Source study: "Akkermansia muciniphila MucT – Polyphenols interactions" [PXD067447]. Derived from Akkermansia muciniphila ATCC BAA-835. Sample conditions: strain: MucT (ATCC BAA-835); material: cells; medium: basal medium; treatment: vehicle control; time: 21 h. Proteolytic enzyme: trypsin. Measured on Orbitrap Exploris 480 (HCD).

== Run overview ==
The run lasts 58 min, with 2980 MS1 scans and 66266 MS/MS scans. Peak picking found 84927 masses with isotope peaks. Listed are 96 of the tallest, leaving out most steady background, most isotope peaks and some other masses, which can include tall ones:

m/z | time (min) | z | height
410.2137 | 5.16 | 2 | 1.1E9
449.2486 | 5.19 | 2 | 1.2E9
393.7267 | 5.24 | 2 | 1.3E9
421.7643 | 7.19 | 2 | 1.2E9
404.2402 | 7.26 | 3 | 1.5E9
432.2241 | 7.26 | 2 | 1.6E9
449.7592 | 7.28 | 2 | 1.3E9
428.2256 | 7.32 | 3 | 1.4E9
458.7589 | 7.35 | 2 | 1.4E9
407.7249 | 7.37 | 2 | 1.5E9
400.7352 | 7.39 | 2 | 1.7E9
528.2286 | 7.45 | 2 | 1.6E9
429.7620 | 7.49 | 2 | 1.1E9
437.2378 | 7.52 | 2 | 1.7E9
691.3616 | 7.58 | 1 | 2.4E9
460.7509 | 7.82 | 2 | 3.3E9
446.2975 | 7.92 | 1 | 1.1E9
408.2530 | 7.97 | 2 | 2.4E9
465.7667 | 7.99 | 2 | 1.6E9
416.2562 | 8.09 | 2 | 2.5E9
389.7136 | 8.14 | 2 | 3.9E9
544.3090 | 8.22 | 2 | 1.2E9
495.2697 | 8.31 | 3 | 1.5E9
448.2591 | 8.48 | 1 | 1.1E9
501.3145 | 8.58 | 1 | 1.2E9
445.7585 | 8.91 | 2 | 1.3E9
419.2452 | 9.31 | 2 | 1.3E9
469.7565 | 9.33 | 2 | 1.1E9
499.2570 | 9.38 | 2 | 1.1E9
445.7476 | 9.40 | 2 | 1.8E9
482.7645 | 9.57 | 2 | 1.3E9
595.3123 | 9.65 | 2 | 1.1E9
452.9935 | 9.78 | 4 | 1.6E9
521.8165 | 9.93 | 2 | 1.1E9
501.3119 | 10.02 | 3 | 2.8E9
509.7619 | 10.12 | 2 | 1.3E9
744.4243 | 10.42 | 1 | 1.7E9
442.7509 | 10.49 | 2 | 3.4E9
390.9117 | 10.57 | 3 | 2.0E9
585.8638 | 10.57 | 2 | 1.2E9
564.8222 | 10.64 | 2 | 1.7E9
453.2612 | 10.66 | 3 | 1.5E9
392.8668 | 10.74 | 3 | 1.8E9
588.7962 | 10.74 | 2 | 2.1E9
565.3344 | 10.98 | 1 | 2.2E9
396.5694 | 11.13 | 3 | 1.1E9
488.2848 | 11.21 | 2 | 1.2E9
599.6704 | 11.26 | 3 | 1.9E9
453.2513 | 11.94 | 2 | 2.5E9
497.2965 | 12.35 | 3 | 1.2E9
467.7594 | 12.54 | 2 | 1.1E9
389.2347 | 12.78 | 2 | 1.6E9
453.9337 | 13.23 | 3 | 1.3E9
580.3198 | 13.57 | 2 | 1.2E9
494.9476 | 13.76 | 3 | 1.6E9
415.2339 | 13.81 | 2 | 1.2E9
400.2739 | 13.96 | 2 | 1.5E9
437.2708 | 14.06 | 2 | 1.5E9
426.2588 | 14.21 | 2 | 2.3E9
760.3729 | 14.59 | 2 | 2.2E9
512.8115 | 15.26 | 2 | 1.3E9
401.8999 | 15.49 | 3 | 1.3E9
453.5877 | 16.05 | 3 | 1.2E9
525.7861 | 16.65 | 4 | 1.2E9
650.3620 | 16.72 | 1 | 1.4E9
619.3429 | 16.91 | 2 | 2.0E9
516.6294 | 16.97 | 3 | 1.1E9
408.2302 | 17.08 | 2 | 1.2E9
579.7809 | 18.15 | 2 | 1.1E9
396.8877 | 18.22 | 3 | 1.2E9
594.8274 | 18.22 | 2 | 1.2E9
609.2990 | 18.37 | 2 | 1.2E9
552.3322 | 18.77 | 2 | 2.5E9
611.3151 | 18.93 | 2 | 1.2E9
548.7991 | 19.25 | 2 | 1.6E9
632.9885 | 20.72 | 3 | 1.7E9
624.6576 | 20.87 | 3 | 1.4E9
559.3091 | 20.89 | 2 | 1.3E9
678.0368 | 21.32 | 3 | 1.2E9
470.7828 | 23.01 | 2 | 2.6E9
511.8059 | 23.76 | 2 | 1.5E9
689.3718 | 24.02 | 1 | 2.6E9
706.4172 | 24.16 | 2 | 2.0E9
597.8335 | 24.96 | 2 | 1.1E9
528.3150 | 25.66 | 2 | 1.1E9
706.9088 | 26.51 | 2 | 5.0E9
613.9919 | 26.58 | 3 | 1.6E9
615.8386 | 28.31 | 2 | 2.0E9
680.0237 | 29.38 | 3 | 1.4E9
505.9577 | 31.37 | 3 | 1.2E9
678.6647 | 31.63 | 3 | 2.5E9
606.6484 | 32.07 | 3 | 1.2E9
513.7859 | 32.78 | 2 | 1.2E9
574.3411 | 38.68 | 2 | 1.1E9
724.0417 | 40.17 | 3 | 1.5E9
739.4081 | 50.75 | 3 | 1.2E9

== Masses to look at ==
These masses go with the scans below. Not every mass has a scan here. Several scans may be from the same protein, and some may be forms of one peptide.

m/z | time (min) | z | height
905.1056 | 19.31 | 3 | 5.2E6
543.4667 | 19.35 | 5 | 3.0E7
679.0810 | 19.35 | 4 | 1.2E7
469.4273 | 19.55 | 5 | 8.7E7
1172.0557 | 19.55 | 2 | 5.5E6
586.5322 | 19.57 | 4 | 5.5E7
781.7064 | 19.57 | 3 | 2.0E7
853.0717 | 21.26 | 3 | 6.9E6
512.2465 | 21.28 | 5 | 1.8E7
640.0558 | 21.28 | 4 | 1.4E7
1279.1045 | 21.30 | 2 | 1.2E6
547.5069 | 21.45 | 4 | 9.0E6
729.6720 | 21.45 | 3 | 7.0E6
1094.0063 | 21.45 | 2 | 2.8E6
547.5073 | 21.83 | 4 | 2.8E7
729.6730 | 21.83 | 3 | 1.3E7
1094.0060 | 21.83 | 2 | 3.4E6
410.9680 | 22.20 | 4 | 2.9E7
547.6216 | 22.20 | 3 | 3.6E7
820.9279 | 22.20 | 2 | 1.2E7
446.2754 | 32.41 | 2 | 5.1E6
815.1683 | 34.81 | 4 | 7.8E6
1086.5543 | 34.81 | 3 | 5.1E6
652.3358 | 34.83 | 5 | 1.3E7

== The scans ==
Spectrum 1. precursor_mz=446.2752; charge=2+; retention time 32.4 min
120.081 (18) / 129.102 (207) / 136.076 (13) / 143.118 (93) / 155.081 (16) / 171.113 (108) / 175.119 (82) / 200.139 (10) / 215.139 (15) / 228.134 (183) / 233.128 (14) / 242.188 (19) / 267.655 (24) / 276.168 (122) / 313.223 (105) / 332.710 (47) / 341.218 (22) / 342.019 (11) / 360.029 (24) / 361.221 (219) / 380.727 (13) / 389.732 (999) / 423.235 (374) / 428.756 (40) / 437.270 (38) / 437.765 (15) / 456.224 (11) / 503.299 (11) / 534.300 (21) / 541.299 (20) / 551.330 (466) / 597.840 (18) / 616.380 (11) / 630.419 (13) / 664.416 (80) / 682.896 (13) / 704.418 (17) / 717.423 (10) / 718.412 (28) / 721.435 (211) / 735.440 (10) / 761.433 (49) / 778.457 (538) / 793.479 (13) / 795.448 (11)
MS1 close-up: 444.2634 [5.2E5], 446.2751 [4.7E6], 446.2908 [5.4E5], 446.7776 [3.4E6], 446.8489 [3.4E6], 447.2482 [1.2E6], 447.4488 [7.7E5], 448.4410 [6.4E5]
Annotated peaks:
- y1, 175.119
- y2, 276.168
- y3, 423.235
- y4, 551.330
- y5, 664.416
- y5^2, 332.710
- y6, 721.435
- y6^2, 361.221
- y7, 778.457
- y7^2, 389.732
- b2, 171.113
- b3, 228.134
- b4, 341.218
- b6, 616.380
- b7, 717.423
- y4-NH3, 534.300
- y4-NH3^2, 267.655
- y7-NH3, 761.433
- y7-H2O^2, 380.727
- a2, 143.118
- a3, 200.139
- a4, 313.223
- precursor-H2O^2, 437.270
- precursor-NH3^2, 437.765
- int(LK), 242.188
- imm(F), 120.081
Possible identities:
1) LGGLKFTR (99%)

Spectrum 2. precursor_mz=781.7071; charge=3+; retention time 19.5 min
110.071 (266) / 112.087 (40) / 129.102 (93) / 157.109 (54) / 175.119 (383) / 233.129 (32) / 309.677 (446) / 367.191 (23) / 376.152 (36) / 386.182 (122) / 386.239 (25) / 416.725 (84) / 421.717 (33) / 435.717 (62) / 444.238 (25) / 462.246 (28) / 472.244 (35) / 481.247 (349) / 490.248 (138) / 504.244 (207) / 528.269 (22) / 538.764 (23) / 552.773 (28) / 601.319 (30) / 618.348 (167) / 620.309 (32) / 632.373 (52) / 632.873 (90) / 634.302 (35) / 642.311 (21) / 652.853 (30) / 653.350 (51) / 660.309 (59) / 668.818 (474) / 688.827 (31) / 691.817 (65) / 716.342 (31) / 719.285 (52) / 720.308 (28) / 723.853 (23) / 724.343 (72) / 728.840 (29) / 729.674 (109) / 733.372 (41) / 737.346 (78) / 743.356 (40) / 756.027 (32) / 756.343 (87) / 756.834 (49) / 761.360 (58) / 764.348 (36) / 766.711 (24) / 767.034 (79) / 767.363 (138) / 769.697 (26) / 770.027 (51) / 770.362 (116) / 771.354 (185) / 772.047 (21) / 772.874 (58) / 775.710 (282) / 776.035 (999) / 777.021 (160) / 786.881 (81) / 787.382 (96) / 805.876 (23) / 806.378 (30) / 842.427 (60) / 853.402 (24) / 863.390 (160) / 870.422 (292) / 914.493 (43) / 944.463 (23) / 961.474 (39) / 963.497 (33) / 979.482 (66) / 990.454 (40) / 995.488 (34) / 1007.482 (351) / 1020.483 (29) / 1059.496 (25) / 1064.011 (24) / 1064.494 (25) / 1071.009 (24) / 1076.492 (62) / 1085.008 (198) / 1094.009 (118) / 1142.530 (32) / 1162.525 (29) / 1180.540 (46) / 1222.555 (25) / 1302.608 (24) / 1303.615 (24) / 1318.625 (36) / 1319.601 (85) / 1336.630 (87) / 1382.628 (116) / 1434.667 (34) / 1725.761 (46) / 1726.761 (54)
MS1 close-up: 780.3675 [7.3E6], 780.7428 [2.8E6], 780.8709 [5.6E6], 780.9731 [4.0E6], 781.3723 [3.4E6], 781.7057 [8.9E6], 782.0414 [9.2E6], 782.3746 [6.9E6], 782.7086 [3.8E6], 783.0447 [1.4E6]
Annotated peaks:
- y1, 175.119
- y4, 618.348
- y4^2, 309.677
- y5, 733.372
- y5^2, 367.191
- y6^2, 416.725
- y7^2, 481.247
- y8^2, 538.764
- y10, 1336.630
- y10^2, 668.818
- y11^2, 737.346
- y12^2, 786.881
- y17^2, 1094.009
- y17^3, 729.674
- b4, 528.269
- b5, 642.311
- b6, 771.354
- b6^2, 386.182
- b7, 870.422
- b7^2, 435.717
- b8, 1007.482
- b8^2, 504.244
- b9^2, 552.773
- b10^2, 634.302
- b11, 1382.628
- b11^2, 691.817
- b12^2, 756.343
- b13^2, 805.876
- b14, 1725.761
- b14^2, 863.390
- b17^2, 1085.008
- y1-H2O, 157.109
- y4-NH3, 601.319
- y5-NH3, 716.342
- y7-NH3, 944.463
- y7-H2O^2, 472.244
- y8-NH3, 1059.496
- y9-NH3, 1222.555
- y10-H2O, 1318.625
- y10-NH3, 1319.601
- y10-NH3^2, 660.309
- y11-NH3^2, 728.840
- b7-NH3, 853.402
- b8-NH3, 990.454
- a6, 743.356
- a7, 842.427
- a8, 979.482
- precursor-H2O^3, 775.710
- precursor-NH3^3, 776.035
- int(PYD), 376.152
- int(WTR), 444.238
- int(PYDEVD), 719.285
- imm(H), 110.071
- imm(R-NH3), 112.087
- y12^2+i, 787.382
- b13^2+i, 806.378
- b14+i, 1726.761
Possible identities:
1) RFSHNEVHPYDEVDWTRR (99%)

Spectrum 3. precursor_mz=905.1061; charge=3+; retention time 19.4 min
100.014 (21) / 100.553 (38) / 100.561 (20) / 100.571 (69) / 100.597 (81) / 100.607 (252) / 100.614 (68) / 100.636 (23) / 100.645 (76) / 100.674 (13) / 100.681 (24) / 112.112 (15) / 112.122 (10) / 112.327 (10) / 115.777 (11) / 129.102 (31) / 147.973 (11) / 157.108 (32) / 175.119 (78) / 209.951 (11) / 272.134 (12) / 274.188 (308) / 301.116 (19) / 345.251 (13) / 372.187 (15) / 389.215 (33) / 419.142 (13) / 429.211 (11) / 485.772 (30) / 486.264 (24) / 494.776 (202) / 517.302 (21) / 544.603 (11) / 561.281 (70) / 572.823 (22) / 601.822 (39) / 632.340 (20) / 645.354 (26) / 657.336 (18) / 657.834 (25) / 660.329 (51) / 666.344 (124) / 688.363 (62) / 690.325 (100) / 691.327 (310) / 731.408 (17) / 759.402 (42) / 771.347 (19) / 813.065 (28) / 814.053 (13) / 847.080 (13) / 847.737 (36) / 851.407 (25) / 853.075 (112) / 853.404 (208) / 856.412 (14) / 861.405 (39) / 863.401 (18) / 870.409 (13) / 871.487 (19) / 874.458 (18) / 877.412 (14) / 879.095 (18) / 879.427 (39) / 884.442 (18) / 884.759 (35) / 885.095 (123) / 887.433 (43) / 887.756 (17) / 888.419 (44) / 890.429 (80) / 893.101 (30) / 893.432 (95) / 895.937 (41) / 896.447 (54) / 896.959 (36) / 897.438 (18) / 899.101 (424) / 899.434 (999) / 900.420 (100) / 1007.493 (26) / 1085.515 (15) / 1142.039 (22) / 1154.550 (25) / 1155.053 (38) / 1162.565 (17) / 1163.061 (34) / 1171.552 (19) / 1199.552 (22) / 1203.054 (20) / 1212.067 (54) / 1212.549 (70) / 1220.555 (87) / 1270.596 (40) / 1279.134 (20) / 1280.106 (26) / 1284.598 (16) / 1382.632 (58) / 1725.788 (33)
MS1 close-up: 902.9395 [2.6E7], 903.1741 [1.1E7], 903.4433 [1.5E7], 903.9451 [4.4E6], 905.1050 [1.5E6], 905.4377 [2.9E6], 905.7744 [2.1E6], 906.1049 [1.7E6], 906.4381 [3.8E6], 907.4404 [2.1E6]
Relative to scan 2, this peptide measures about 370.20 Da heavier. Recurring here: that scan's b6, b7, b8, b11, b14, b14^2 and y1. Moved by the same mass, divided by the ion's charge: scan 2's y4^2 to 494.776 (y7^2 here), y6^2 to 601.822 (y9^2 here), y7^2 to 666.344 (y10^2 here), y17^3 to 853.075 (y20^3 here).
Annotated peaks:
- y1, 175.119
- y2, 274.188
- y3, 389.215
- y7^2, 494.776
- y9^2, 601.822
- y10^2, 666.344
- y20^3, 853.075
- b6, 771.347
- b7, 870.409
- b8, 1007.493
- b11, 1382.632
- b14, 1725.788
- b14^2, 863.401
- b18^2, 1163.061
- b19^2, 1220.555
- y1-H2O, 157.108
- y3-NH3, 372.187
- y7-H2O^2, 485.772
- y7-NH3^2, 486.264
- y10-H2O^2, 657.336
- y10-NH3^2, 657.834
- y20-NH3^2, 1270.596
- b7-NH3, 853.404
- b18-NH3^2, 1154.550
- b19-NH3^2, 1212.067
- precursor-H2O^3, 899.101
- precursor-NH3^3, 899.434
- int(RD), 272.134
- b18-NH3^2+i, 1155.053
Possible identities:
1) RFSHNEVHPYDEVDWTRRDVR (90%)

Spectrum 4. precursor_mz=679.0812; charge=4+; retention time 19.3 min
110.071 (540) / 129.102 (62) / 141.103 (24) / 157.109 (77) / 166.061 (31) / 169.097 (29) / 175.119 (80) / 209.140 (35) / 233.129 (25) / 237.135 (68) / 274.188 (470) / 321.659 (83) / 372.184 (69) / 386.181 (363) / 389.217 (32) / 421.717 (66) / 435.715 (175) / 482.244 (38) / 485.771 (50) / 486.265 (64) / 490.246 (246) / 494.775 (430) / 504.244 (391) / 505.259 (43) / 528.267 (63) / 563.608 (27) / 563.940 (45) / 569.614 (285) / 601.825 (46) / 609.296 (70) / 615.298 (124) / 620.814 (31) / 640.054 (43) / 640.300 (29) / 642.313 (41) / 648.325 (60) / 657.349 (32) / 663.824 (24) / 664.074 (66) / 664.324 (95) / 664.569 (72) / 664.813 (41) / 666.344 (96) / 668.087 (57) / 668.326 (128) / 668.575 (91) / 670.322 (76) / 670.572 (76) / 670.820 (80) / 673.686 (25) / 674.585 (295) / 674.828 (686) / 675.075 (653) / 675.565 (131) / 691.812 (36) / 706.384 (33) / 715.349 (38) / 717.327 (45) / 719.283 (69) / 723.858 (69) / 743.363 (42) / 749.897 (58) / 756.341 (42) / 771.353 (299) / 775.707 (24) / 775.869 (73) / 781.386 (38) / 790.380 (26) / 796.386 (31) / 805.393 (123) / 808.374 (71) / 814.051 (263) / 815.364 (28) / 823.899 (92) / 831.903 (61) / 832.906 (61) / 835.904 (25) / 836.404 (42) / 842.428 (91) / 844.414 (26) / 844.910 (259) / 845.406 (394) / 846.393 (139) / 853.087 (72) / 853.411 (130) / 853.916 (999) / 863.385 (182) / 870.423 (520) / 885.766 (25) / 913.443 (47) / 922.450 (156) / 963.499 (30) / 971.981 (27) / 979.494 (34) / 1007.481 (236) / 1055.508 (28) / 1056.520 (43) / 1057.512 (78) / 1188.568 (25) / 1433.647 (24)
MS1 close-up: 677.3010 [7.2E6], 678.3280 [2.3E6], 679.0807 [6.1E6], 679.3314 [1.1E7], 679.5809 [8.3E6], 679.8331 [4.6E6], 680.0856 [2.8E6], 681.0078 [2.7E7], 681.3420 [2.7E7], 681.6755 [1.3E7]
The same neutral mass as scan 3, at another charge and at about the same time. Recurring here: scan 3's b8, b14^2, y1, y2, y3, y7^2, y9^2 and y10^2.
Annotated peaks:
- y1, 175.119
- y2, 274.188
- y3, 389.217
- y7^2, 494.775
- y9^2, 601.825
- y10^2, 666.344
- y11^2, 723.858
- y12^2, 805.393
- y13^2, 853.916
- y13^3, 569.614
- y14^2, 922.450
- y14^3, 615.298
- y15^2, 971.981
- y15^3, 648.325
- y20^4, 640.054
- b4, 528.267
- b5, 642.313
- b5^2, 321.659
- b6, 771.353
- b6^2, 386.181
- b7, 870.423
- b7^2, 435.715
- b8, 1007.481
- b8^2, 504.244
- b11^2, 691.812
- b12^2, 756.341
- b14^2, 863.385
- b18^3, 775.707
- b19^3, 814.051
- y1-H2O, 157.109
- y3-NH3, 372.184
- y7-H2O^2, 485.771
- y7-NH3^2, 486.265
- y10-H2O^2, 657.349
- y11-NH3^2, 715.349
- y12-H2O^2, 796.386
- y13-H2O^2, 844.910
- y13-NH3^2, 845.406
- y14-H2O^2, 913.443
- a6, 743.363
- a7, 842.428
- precursor-H2O^4, 674.585
- precursor-NH3^4, 674.828
- int(VH-CO), 209.140
- int(VH), 237.135
- imm(H), 110.071
- y20^4+i, 640.300
- precursor-NH3^4+i, 675.075
Possible identities:
1) RFSHNEVHPYDEVDWTRRDVR (99%)

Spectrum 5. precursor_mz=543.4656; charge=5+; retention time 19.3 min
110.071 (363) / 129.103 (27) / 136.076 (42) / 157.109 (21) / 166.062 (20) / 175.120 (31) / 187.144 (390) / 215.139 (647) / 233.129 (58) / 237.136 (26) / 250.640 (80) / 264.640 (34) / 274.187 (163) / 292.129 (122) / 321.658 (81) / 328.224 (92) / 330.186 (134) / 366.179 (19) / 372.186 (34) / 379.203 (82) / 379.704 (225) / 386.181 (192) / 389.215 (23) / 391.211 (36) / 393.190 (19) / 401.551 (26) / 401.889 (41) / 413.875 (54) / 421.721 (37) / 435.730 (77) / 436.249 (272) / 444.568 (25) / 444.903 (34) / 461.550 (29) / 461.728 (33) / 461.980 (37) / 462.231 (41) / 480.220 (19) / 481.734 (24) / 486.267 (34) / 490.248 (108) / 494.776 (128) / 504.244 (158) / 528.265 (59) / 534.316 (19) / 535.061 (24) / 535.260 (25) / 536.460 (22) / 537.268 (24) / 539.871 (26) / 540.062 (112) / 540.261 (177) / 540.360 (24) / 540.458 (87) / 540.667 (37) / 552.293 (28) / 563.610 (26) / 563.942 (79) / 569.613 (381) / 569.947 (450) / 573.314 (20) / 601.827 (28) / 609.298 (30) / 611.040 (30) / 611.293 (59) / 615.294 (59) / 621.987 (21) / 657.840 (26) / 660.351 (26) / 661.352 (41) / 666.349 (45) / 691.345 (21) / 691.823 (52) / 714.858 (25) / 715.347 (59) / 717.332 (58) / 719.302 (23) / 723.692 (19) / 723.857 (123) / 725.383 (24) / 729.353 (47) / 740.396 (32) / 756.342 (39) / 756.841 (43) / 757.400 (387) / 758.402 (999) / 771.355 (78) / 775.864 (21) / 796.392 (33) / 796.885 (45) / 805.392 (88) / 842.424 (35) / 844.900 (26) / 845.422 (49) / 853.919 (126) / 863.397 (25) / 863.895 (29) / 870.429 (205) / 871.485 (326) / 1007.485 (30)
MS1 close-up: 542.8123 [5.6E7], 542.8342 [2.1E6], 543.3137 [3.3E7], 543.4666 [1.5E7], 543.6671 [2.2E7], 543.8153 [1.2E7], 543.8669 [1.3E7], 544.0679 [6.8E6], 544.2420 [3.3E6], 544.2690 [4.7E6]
The same neutral mass as scan 4, at another charge and at about the same time. Recurring here: that scan's y7^2, y9^2, y10^2, y11^2, y12^2, y13^2, y13^3 and y14^3.
Annotated peaks:
- y1, 175.120
- y2, 274.187
- y3, 389.215
- y7^2, 494.776
- y7^3, 330.186
- y8^2, 552.293
- y9^2, 601.827
- y9^3, 401.551
- y10^2, 666.349
- y10^3, 444.568
- y11^2, 723.857
- y12^2, 805.392
- y12^3, 537.268
- y13^2, 853.919
- y13^3, 569.613
- y14^3, 615.294
- y16^3, 691.345
- y17^3, 729.353
- b3, 391.211
- b4, 528.265
- b4^2, 264.640
- b5^2, 321.658
- b6, 771.355
- b6^2, 386.181
- b7, 870.429
- b8, 1007.485
- b8^2, 504.244
- b11^2, 691.823
- b11^3, 461.550
- b12^2, 756.342
- b14^2, 863.397
- y1-H2O, 157.109
- y3-NH3, 372.186
- y7-NH3^2, 486.267
- y10-NH3^2, 657.840
- y11-H2O^2, 714.858
- y11-NH3^2, 715.347
- y12-H2O^2, 796.392
- y12-NH3^2, 796.885
- y13-H2O^2, 844.900
- a7, 842.424
- precursor-H2O^5, 539.871
- precursor-NH3^5, 540.062
- int(EVH), 366.179
- int(HNEV), 480.220
- imm(H), 110.071
- imm(Y), 136.076
- y10^3+i, 444.903
- precursor-NH3^5+i, 540.261
- precursor-NH3^5+2i, 540.458
- y13^3+i, 569.947
- b12^2+i, 756.841
- b14^2+i, 863.895
Possible identities:
1) RFSHNEVHPYDEVDWTRRDVR (99%)
Another precursor seems to contribute: TIIPSHAFAK, charge 2, m/z 542.81; its peaks: b2 215.139, b3 328.224, y5 573.314, y6 660.351, y7 757.400

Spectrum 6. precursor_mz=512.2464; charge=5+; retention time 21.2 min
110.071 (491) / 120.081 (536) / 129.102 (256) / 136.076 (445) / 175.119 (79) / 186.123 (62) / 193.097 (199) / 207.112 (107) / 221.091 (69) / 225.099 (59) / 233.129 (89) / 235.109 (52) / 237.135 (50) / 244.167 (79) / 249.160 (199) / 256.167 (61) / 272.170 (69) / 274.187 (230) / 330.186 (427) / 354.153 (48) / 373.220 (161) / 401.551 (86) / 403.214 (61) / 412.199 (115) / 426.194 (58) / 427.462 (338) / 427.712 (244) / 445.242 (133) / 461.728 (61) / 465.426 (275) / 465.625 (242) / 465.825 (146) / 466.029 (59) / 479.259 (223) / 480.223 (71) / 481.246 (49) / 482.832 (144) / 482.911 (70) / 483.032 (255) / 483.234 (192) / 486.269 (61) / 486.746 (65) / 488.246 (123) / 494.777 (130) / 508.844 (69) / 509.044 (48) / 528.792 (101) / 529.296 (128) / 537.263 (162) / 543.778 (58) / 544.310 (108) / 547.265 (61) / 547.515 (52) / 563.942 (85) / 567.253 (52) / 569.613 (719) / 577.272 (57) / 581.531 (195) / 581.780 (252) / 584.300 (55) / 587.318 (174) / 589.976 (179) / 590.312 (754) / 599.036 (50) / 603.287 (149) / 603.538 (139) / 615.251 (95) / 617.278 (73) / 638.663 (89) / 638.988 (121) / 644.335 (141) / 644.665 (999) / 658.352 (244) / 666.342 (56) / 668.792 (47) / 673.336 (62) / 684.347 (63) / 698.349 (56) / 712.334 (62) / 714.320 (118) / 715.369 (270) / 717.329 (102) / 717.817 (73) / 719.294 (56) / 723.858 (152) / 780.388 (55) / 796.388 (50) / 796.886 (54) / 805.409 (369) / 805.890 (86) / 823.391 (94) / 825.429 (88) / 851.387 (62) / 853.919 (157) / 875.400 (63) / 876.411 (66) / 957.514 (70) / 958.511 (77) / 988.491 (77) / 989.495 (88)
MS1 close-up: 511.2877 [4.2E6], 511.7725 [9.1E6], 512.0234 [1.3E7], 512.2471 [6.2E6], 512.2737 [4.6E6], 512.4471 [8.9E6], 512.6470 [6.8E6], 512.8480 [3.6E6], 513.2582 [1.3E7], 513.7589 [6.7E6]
Relative to scan 5, this peptide measures about 156.10 Da lighter. Recurring here: that scan's y7^2, y7^3, y9^3, y10^2, y11^2, y12^3, y13^2 and y13^3. Moved by the same mass, divided by the ion's charge: scan 5's b3 to 235.109 (b2 here), b6 to 615.251 (b5 here), b7 to 714.320 (b6 here), b8 to 851.387 (b7 here), b8^2 to 426.194 (b7^2 here).
Annotated peaks:
- y1, 175.119
- y2, 274.187
- y7^2, 494.777
- y7^3, 330.186
- y9^3, 401.551
- y10^2, 666.342
- y11^2, 723.858
- y11^3, 482.911
- y12^3, 537.263
- y13^2, 853.919
- y13^3, 569.613
- y18^5, 465.426
- y19^5, 482.832
- b2, 235.109
- b5, 615.251
- b6, 714.320
- b7, 851.387
- b7^2, 426.194
- y8-NH3^2, 543.778
- y12-H2O^2, 796.388
- b3-H2O, 354.153
- a2, 207.112
- precursor-NH3^5, 508.844
- int(HNEV), 480.223
- imm(H), 110.071
- imm(F), 120.081
- imm(Y), 136.076
- y18^5+i, 465.625
- y18^5+2i, 465.825
- y18^5+3i, 466.029
- y19^5+i, 483.032
- y19^5+2i, 483.234
- precursor-NH3^5+i, 509.044
- y12-H2O^2+i, 796.886
Possible identities:
1) FSHNEVHPYDEVDWTRRDVR (99%)
Another precursor seems to contribute: IYTRFSGYVGGKQVDTPR, charge 4, m/z 511.77; its peaks: y2 272.170, y3 373.220, y4 488.246, y5 587.318, y6 715.369, b7 825.429, y9 957.514, b8 988.491

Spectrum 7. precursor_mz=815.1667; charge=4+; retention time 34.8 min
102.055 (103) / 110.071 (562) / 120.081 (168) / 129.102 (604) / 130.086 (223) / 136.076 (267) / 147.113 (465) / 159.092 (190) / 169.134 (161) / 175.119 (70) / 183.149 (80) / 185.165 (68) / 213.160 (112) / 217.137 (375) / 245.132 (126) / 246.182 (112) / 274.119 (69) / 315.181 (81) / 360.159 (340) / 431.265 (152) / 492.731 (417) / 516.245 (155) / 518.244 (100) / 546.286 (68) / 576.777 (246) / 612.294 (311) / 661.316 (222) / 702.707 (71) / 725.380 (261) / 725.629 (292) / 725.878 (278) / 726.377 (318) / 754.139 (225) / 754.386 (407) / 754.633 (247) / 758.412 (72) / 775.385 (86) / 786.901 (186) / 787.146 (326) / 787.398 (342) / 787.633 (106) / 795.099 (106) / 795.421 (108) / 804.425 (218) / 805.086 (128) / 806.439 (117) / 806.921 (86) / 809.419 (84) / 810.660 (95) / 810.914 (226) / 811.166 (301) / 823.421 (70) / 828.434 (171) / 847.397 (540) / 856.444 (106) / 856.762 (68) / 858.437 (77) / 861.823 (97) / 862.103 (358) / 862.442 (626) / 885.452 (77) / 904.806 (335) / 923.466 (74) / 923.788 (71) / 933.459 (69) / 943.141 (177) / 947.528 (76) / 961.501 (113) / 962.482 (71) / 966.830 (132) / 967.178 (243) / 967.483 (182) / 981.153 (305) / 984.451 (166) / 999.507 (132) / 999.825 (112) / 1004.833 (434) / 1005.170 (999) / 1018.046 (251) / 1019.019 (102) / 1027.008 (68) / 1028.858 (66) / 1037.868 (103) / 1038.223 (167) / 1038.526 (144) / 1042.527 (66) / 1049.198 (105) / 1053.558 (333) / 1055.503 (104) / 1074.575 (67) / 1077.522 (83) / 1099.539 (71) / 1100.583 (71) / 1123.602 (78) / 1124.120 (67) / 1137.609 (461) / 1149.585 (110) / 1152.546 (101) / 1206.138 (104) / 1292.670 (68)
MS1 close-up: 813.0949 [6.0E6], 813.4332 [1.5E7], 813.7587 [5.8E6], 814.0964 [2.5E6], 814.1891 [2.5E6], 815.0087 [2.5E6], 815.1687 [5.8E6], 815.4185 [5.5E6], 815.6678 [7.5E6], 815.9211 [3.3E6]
Annotated peaks:
- y1, 147.113
- y2, 246.182
- y4, 431.265
- y5, 546.286
- y6, 661.316
- y7, 847.397
- y8, 984.451
- y8^2, 492.731
- y9, 1055.503
- y10, 1152.546
- y10^2, 576.777
- y11^2, 612.294
- y18^2, 1042.527
- y20^2, 1149.585
- y21^3, 809.419
- y22^3, 828.434
- y23^2, 1292.670
- y23^3, 862.103
- y25^3, 966.830
- y25^4, 725.380
- y26^3, 1005.170
- y26^4, 754.139
- y27^4, 786.901
- b2, 245.132
- b3, 360.159
- b6, 775.385
- b17^2, 1018.046
- b18^2, 1053.558
- b18^3, 702.707
- b20^2, 1137.609
- b21^2, 1206.138
- b21^3, 804.425
- b23^3, 904.806
- b24^3, 943.141
- b25^3, 981.153
- b26^3, 1004.833
- b27^3, 1037.868
- y1-H2O, 129.102
- y1-NH3, 130.086
- a2, 217.137
- precursor-H2O^4, 810.660
- precursor-NH3^4, 810.914
- int(WK), 315.181
- imm(E), 102.055
- imm(H), 110.071
- imm(Y), 136.076
- imm(W), 159.092
- y25^4+i, 725.629
- y25^4+2i, 725.878
- y26^4+i, 754.386
- y26^4+2i, 754.633
- y27^4+i, 787.146
- y27^4+2i, 787.398
- precursor-NH3^4+i, 811.166
- y23^3+i, 862.442
Possible identities:
1) IMDWKTGKTIYERLGLEAPAHWDDNAVK (99%)

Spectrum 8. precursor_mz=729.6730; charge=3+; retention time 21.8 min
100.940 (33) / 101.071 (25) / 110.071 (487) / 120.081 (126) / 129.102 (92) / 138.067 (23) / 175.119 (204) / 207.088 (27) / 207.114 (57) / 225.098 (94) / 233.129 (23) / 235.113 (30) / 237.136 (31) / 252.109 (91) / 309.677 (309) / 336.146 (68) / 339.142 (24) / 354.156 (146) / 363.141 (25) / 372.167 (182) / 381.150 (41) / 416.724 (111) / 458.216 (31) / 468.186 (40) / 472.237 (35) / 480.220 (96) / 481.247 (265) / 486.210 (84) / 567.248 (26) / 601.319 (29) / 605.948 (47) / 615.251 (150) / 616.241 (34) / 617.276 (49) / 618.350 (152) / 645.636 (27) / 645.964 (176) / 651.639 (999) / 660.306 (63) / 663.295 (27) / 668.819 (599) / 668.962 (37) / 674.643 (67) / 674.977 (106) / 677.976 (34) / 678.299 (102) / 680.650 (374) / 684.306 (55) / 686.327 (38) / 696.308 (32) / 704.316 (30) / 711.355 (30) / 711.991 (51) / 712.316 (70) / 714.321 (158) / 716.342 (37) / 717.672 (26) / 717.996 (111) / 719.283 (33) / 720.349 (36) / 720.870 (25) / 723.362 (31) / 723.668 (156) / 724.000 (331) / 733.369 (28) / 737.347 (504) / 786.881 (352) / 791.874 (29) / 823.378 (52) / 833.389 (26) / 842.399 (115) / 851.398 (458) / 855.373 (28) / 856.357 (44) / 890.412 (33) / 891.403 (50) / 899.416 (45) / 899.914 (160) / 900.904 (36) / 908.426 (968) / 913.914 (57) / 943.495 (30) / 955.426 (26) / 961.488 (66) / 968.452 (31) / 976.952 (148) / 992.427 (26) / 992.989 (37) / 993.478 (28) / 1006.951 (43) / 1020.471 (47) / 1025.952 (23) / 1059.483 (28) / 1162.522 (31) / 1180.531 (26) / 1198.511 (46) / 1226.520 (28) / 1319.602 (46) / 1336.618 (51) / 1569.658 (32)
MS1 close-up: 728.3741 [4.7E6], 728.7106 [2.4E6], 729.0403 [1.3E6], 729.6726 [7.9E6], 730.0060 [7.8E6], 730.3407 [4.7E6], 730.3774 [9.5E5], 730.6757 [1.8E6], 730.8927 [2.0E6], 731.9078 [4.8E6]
Compared with scan 2, this peptide measures about 156.10 Da lighter. The peaks in common include that scan's y4^2, y5, y6^2, y7^2, y10, y10^2, y11^2 and y12^2. Moved by the same mass: that scan's b4 to 372.167 (b3 here), b5 to 486.210 (b4 here), b6 to 615.251 (b5 here), b7 to 714.321 (b6 here), b11 to 1226.520 (b10 here).
Annotated peaks:
- y1, 175.119
- y4, 618.350
- y4^2, 309.677
- y5, 733.369
- y6^2, 416.724
- y7, 961.488
- y7^2, 481.247
- y10, 1336.618
- y10^2, 668.819
- y11^2, 737.347
- y12^2, 786.881
- y13^2, 851.398
- y14^2, 908.426
- y14^3, 605.948
- y15^2, 976.952
- y15^3, 651.639
- y16^2, 1020.471
- y16^3, 680.650
- b3, 372.167
- b4, 486.210
- b5, 615.251
- b6, 714.321
- b10, 1226.520
- b13, 1569.658
- b16^2, 1006.951
- y4-NH3, 601.319
- y5-NH3, 716.342
- y7-H2O^2, 472.237
- y8-NH3, 1059.483
- y10-NH3, 1319.602
- y10-NH3^2, 660.306
- y13-H2O^2, 842.399
- y14-H2O^2, 899.416
- y14-NH3^2, 899.914
- b3-H2O, 354.156
- b6-H2O, 696.308
- a2, 207.114
- a4, 458.216
- a6, 686.327
- precursor-H2O^3, 723.668
- precursor-NH3^3, 724.000
- int(SH-H2O), 207.088
- int(SH), 225.098
- int(VH), 237.136
- int(HN), 252.109
- int(SHN), 339.142
- int(HNE-H2O), 363.141
- int(HNE), 381.150
- int(SHNE), 468.186
- int(HNEV), 480.220
- int(PYDEVD), 719.283
- imm(H), 110.071
- imm(F), 120.081
Possible identities:
1) FSHNEVHPYDEVDWTRR (99%)

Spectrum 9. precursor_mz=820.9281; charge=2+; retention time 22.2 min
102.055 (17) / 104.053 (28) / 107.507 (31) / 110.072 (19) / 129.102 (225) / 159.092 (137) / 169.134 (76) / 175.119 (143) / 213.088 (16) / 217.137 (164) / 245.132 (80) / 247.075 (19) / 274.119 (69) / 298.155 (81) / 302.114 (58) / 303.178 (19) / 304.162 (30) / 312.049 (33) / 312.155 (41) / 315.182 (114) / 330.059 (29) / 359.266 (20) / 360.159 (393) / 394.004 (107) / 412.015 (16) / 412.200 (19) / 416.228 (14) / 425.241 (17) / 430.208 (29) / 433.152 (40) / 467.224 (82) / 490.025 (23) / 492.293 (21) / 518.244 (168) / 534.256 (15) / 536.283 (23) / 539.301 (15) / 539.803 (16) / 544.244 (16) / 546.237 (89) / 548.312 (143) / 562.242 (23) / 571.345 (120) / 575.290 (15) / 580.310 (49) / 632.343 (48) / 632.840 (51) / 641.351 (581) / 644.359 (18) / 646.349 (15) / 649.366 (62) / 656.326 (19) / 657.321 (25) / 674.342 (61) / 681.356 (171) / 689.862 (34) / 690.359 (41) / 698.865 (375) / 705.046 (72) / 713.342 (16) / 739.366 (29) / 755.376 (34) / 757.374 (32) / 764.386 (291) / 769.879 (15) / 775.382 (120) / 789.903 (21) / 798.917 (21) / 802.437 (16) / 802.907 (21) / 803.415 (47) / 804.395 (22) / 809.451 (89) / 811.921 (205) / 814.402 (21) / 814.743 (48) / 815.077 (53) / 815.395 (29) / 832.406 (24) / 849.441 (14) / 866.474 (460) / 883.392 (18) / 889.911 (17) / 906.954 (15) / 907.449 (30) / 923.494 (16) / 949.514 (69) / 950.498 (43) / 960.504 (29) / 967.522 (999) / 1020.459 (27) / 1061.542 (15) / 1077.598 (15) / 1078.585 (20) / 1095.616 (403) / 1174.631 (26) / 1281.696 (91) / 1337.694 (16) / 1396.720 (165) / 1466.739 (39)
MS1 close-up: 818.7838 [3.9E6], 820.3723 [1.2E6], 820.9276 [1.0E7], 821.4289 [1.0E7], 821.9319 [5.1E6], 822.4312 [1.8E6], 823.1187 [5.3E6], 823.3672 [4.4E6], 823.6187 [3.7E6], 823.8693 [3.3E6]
Against scan 7, the neutral mass is about 1616.80 Da lighter. Shared peaks include that scan's b2, b3 and b6.
Annotated peaks:
- y1, 175.119
- y2, 304.162
- y3, 467.224
- y4, 580.310
- y5, 681.356
- y6, 809.451
- y7, 866.474
- y8, 967.522
- y9, 1095.616
- y9^2, 548.312
- y10, 1281.696
- y10^2, 641.351
- y11, 1396.720
- y11^2, 698.865
- y12^2, 764.386
- b2, 245.132
- b3, 360.159
- b4, 546.237
- b6, 775.382
- b7, 832.406
- b8, 960.504
- b9, 1061.542
- b10, 1174.631
- b11, 1337.694
- b12, 1466.739
- y7-NH3, 849.441
- y8-H2O, 949.514
- y8-NH3, 950.498
- y9-H2O, 1077.598
- y9-NH3, 1078.585
- y9-H2O^2, 539.301
- y9-NH3^2, 539.803
- y10-H2O^2, 632.343
- y10-NH3^2, 632.840
- y11-H2O^2, 689.862
- y12-H2O^2, 755.376
- b5-H2O, 656.326
- b6-H2O, 757.374
- a2, 217.137
- a4, 518.244
- precursor-H2O^2, 811.921
- int(MD), 247.075
- int(DW-CO), 274.119
- int(DW), 302.114
- int(WK), 315.182
- int(WKT), 416.228
- int(DWK), 430.208
- int(MDW), 433.152
- imm(E), 102.055
- imm(M), 104.053
- imm(W), 159.092
- y11-H2O^2+i, 690.359
Possible identities:
1) IMDWKTGKTIYER (99%)

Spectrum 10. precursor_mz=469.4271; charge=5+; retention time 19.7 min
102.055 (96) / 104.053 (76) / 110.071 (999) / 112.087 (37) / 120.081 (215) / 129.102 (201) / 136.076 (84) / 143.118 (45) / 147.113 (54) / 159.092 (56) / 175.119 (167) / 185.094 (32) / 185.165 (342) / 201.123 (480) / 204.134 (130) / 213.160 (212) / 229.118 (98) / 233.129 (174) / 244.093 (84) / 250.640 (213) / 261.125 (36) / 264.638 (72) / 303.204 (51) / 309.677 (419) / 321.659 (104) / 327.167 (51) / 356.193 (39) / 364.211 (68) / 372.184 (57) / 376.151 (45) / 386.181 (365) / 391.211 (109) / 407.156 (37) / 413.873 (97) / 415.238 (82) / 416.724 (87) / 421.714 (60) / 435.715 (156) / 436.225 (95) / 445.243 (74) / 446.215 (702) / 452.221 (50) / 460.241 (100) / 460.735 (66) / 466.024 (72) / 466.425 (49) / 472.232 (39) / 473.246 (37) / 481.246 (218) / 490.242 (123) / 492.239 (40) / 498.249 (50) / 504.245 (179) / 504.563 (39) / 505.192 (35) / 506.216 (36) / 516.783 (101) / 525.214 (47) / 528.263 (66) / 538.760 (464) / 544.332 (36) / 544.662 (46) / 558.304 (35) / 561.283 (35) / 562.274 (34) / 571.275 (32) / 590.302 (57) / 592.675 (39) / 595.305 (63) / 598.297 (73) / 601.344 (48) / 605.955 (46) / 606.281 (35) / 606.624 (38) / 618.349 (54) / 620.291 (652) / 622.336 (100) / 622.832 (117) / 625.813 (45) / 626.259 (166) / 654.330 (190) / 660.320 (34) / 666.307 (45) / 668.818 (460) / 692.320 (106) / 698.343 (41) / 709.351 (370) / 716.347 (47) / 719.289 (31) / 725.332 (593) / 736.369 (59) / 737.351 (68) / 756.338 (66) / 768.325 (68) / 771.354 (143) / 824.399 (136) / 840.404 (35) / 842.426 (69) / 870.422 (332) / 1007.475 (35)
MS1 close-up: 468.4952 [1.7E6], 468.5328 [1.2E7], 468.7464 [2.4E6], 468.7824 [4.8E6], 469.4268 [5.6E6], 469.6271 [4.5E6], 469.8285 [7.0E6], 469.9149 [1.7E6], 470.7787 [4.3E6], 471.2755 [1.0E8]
Same neutral mass as scan 2, in a different charge state and at about the same time. Shared peaks include that scan's y1, y4, y4^2, y6^2, y7^2, y8^2, y10^2 and y11^2.
Annotated peaks:
- y1, 175.119
- y4, 618.349
- y4^2, 309.677
- y6^2, 416.724
- y7^2, 481.246
- y8^2, 538.760
- y9^2, 620.291
- y10^2, 668.818
- y10^3, 446.215
- y11^2, 737.351
- y14^3, 605.955
- b3, 391.211
- b4, 528.263
- b4^2, 264.638
- b5^2, 321.659
- b6, 771.354
- b6^2, 386.181
- b7, 870.422
- b7^2, 435.715
- b8, 1007.475
- b8^2, 504.245
- b12^2, 756.338
- b12^3, 504.563
- y3-NH3, 415.238
- y5-NH3, 716.347
- a7, 842.426
- precursor-NH3^5, 466.024
- int(EV-CO), 201.123
- int(EV), 229.118
- int(PY-CO), 233.129
- int(NE), 244.093
- int(PY), 261.125
- int(PYD), 376.151
- int(PYDE), 505.192
- int(PYDEVD), 719.289
- imm(E), 102.055
- imm(H), 110.071
- imm(R-NH3), 112.087
- imm(F), 120.081
- imm(Y), 136.076
- imm(W), 159.092
Possible identities:
1) RFSHNEVHPYDEVDWTRR (99%)

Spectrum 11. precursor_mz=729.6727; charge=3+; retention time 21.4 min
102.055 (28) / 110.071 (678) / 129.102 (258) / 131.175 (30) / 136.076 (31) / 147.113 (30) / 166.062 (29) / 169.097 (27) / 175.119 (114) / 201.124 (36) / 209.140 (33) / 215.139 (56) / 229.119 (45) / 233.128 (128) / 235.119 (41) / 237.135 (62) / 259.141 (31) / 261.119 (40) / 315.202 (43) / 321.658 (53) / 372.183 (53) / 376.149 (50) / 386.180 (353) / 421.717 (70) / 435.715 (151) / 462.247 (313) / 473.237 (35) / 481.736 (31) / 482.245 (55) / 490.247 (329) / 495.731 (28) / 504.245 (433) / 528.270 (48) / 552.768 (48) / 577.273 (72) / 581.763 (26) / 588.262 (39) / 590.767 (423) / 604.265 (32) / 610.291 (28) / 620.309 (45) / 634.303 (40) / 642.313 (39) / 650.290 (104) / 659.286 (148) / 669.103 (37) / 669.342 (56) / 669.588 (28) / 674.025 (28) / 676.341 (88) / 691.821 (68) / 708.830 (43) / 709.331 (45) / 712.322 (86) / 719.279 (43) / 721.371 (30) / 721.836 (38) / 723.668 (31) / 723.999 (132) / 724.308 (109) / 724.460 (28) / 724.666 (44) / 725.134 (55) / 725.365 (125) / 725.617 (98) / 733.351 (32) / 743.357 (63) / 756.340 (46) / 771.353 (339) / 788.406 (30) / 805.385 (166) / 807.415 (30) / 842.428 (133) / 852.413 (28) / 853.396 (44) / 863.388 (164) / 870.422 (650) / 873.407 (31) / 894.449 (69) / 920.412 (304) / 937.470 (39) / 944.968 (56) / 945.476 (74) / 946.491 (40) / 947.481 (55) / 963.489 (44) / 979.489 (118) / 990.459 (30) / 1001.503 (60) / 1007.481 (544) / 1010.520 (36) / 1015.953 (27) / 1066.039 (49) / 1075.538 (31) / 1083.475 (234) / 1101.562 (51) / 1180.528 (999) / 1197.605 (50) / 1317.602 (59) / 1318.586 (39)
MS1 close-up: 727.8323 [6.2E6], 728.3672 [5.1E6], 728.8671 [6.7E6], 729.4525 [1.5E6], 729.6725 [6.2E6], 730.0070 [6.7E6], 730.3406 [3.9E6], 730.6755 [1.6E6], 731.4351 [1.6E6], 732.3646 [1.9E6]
Compared with scan 10, the neutral mass is about 156.10 Da lighter. Recurring here: that scan's b6, b6^2, b7, b7^2, b8, b8^2, b12^2 and y1. Shifted by that mass, divided by the ion's charge: scan 10's y4 to 462.247 (y3 here), y10^2 to 590.767 (y9^2 here).
Annotated peaks:
- y1, 175.119
- y3, 462.247
- y4, 577.273
- y5, 676.341
- y6, 805.385
- y7, 920.412
- y8, 1083.475
- y9, 1180.528
- y9^2, 590.767
- y11^2, 708.830
- y16^2, 1015.953
- b4, 528.270
- b5, 642.313
- b5^2, 321.658
- b6, 771.353
- b6^2, 386.180
- b7, 870.422
- b7^2, 435.715
- b8, 1007.481
- b8^2, 504.245
- b9^2, 552.768
- b10^2, 634.303
- b11^2, 691.821
- b12^2, 756.340
- b14^2, 863.388
- y2-NH3, 259.141
- y9-H2O^2, 581.763
- y10-H2O^2, 650.290
- b7-H2O, 852.413
- b7-NH3, 853.396
- b8-NH3, 990.459
- b8-NH3^2, 495.731
- a6, 743.357
- a7, 842.428
- a8, 979.489
- precursor-H2O^3, 723.668
- precursor-NH3^3, 723.999
- int(EV-CO), 201.124
- int(VH-CO), 209.140
- int(EV), 229.119
- int(HP), 235.119
- int(VH), 237.135
- int(PYD), 376.149
- int(PYDEV), 604.265
- imm(E), 102.055
- imm(H), 110.071
- imm(Y), 136.076
- y11^2+i, 709.331
Possible identities:
1) RFSHNEVHPYDEVDWTR (99%)

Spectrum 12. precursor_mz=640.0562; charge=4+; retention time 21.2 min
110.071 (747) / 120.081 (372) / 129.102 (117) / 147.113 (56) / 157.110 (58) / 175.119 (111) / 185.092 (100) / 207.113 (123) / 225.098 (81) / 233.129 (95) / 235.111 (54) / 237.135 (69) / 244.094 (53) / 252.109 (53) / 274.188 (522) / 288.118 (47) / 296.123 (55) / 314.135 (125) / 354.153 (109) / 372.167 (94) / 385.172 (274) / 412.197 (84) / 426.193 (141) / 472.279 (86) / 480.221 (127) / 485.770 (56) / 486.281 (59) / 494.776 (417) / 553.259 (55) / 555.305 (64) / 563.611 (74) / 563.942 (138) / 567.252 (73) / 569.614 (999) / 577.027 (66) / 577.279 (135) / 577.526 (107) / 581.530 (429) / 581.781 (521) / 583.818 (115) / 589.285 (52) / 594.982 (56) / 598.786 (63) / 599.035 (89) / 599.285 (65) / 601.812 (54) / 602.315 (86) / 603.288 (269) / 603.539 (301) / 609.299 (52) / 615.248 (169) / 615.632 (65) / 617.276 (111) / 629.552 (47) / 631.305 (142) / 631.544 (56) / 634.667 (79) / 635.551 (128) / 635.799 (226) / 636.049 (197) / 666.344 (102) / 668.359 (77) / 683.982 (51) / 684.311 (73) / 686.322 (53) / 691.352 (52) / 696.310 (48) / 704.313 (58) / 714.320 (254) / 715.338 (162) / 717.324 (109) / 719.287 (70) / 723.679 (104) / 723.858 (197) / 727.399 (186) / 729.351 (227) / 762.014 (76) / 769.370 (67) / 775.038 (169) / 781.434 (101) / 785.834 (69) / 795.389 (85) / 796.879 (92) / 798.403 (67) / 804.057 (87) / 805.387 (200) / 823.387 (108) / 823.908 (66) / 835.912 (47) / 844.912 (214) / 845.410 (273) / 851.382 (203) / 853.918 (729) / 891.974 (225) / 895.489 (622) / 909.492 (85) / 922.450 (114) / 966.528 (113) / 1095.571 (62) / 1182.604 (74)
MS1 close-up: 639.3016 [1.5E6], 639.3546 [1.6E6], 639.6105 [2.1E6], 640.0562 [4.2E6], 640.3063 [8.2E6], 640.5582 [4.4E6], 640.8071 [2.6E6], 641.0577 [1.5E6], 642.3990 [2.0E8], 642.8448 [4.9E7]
The same neutral mass as scan 6, at another charge and at about the same time. Recurring here: scan 6's b7^2, y1, y2, y7^2, y10^2, y11^2, y13^2 and y13^3.
Annotated peaks:
- y1, 175.119
- y2, 274.188
- y7^2, 494.776
- y10^2, 666.344
- y11^2, 723.858
- y12^2, 805.387
- y13^2, 853.918
- y13^3, 569.614
- y14^2, 922.450
- y17^3, 729.351
- y18^3, 775.038
- y18^4, 581.530
- y19^3, 804.057
- y19^4, 603.288
- b2, 235.111
- b3, 372.167
- b5, 615.248
- b6, 714.320
- b7, 851.382
- b7^2, 426.193
- b18^3, 762.014
- y1-H2O, 157.110
- y7-H2O^2, 485.770
- y11-NH3^2, 715.338
- y12-NH3^2, 796.879
- y13-H2O^2, 844.912
- y13-NH3^2, 845.410
- b3-H2O, 354.153
- b6-H2O, 696.310
- a2, 207.113
- a6, 686.322
- a7, 823.387
- precursor-H2O^4, 635.551
- precursor-NH3^4, 635.799
- int(SH), 225.098
- int(VH), 237.135
- int(NE), 244.094
- int(HN), 252.109
- int(HNEV), 480.221
- int(PYDEVD), 719.287
- imm(H), 110.071
- imm(F), 120.081
- y18^4+i, 581.781
- y19^4+i, 603.539
- precursor-NH3^4+i, 636.049
Possible identities:
1) FSHNEVHPYDEVDWTRRDVR (99%)

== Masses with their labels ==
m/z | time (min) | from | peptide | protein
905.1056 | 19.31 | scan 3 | RFSHNEVHPYDEVDWTRRDVR | Vitamin B12-dependent ribonucleotide reductase (B2UNR7)
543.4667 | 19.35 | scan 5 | RFSHNEVHPYDEVDWTRRDVR | Vitamin B12-dependent ribonucleotide reductase (B2UNR7)
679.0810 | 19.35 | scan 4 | RFSHNEVHPYDEVDWTRRDVR | Vitamin B12-dependent ribonucleotide reductase (B2UNR7)
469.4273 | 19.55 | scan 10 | RFSHNEVHPYDEVDWTRR | Vitamin B12-dependent ribonucleotide reductase (B2UNR7)
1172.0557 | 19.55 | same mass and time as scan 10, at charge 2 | RFSHNEVHPYDEVDWTRR | Vitamin B12-dependent ribonucleotide reductase (B2UNR7)
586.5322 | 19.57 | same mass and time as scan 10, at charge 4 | RFSHNEVHPYDEVDWTRR | Vitamin B12-dependent ribonucleotide reductase (B2UNR7)
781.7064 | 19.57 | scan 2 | RFSHNEVHPYDEVDWTRR | Vitamin B12-dependent ribonucleotide reductase (B2UNR7)
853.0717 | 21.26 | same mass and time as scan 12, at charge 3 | FSHNEVHPYDEVDWTRRDVR | Vitamin B12-dependent ribonucleotide reductase (B2UNR7)
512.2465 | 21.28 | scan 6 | FSHNEVHPYDEVDWTRRDVR | Vitamin B12-dependent ribonucleotide reductase (B2UNR7)
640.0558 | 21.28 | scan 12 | FSHNEVHPYDEVDWTRRDVR | Vitamin B12-dependent ribonucleotide reductase (B2UNR7)
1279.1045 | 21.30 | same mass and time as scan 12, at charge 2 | FSHNEVHPYDEVDWTRRDVR | Vitamin B12-dependent ribonucleotide reductase (B2UNR7)
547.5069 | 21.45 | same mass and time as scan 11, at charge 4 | RFSHNEVHPYDEVDWTR | Vitamin B12-dependent ribonucleotide reductase (B2UNR7)
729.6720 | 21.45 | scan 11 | RFSHNEVHPYDEVDWTR | Vitamin B12-dependent ribonucleotide reductase (B2UNR7)
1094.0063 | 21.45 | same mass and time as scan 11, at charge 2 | RFSHNEVHPYDEVDWTR | Vitamin B12-dependent ribonucleotide reductase (B2UNR7)
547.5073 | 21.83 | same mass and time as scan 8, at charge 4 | FSHNEVHPYDEVDWTRR | Vitamin B12-dependent ribonucleotide reductase (B2UNR7)
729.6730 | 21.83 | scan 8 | FSHNEVHPYDEVDWTRR | Vitamin B12-dependent ribonucleotide reductase (B2UNR7)
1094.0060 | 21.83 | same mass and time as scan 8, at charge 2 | FSHNEVHPYDEVDWTRR | Vitamin B12-dependent ribonucleotide reductase (B2UNR7)
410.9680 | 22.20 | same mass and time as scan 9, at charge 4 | IMDWKTGKTIYER | Vitamin B12-dependent ribonucleotide reductase (B2UNR7)
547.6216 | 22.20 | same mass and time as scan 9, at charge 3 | IMDWKTGKTIYER | Vitamin B12-dependent ribonucleotide reductase (B2UNR7)
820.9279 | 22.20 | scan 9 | IMDWKTGKTIYER | Vitamin B12-dependent ribonucleotide reductase (B2UNR7)
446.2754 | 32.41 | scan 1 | LGGLKFTR | Vitamin B12-dependent ribonucleotide reductase (B2UNR7)
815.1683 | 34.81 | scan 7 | IMDWKTGKTIYERLGLEAPAHWDDNAVK | Vitamin B12-dependent ribonucleotide reductase (B2UNR7)
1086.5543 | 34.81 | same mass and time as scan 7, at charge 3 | IMDWKTGKTIYERLGLEAPAHWDDNAVK | Vitamin B12-dependent ribonucleotide reductase (B2UNR7)
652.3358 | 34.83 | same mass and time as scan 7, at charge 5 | IMDWKTGKTIYERLGLEAPAHWDDNAVK | Vitamin B12-dependent ribonucleotide reductase (B2UNR7)

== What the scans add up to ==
- Scans 1, 2, 3, 4, 5, 6, 7, 8, 9, 10, 11 and 12: 8 peptides of Vitamin B12-dependent ribonucleotide reductase (Amuc_1970, B2UNR7). These scans cover residues 27-83 of its 1180 residues.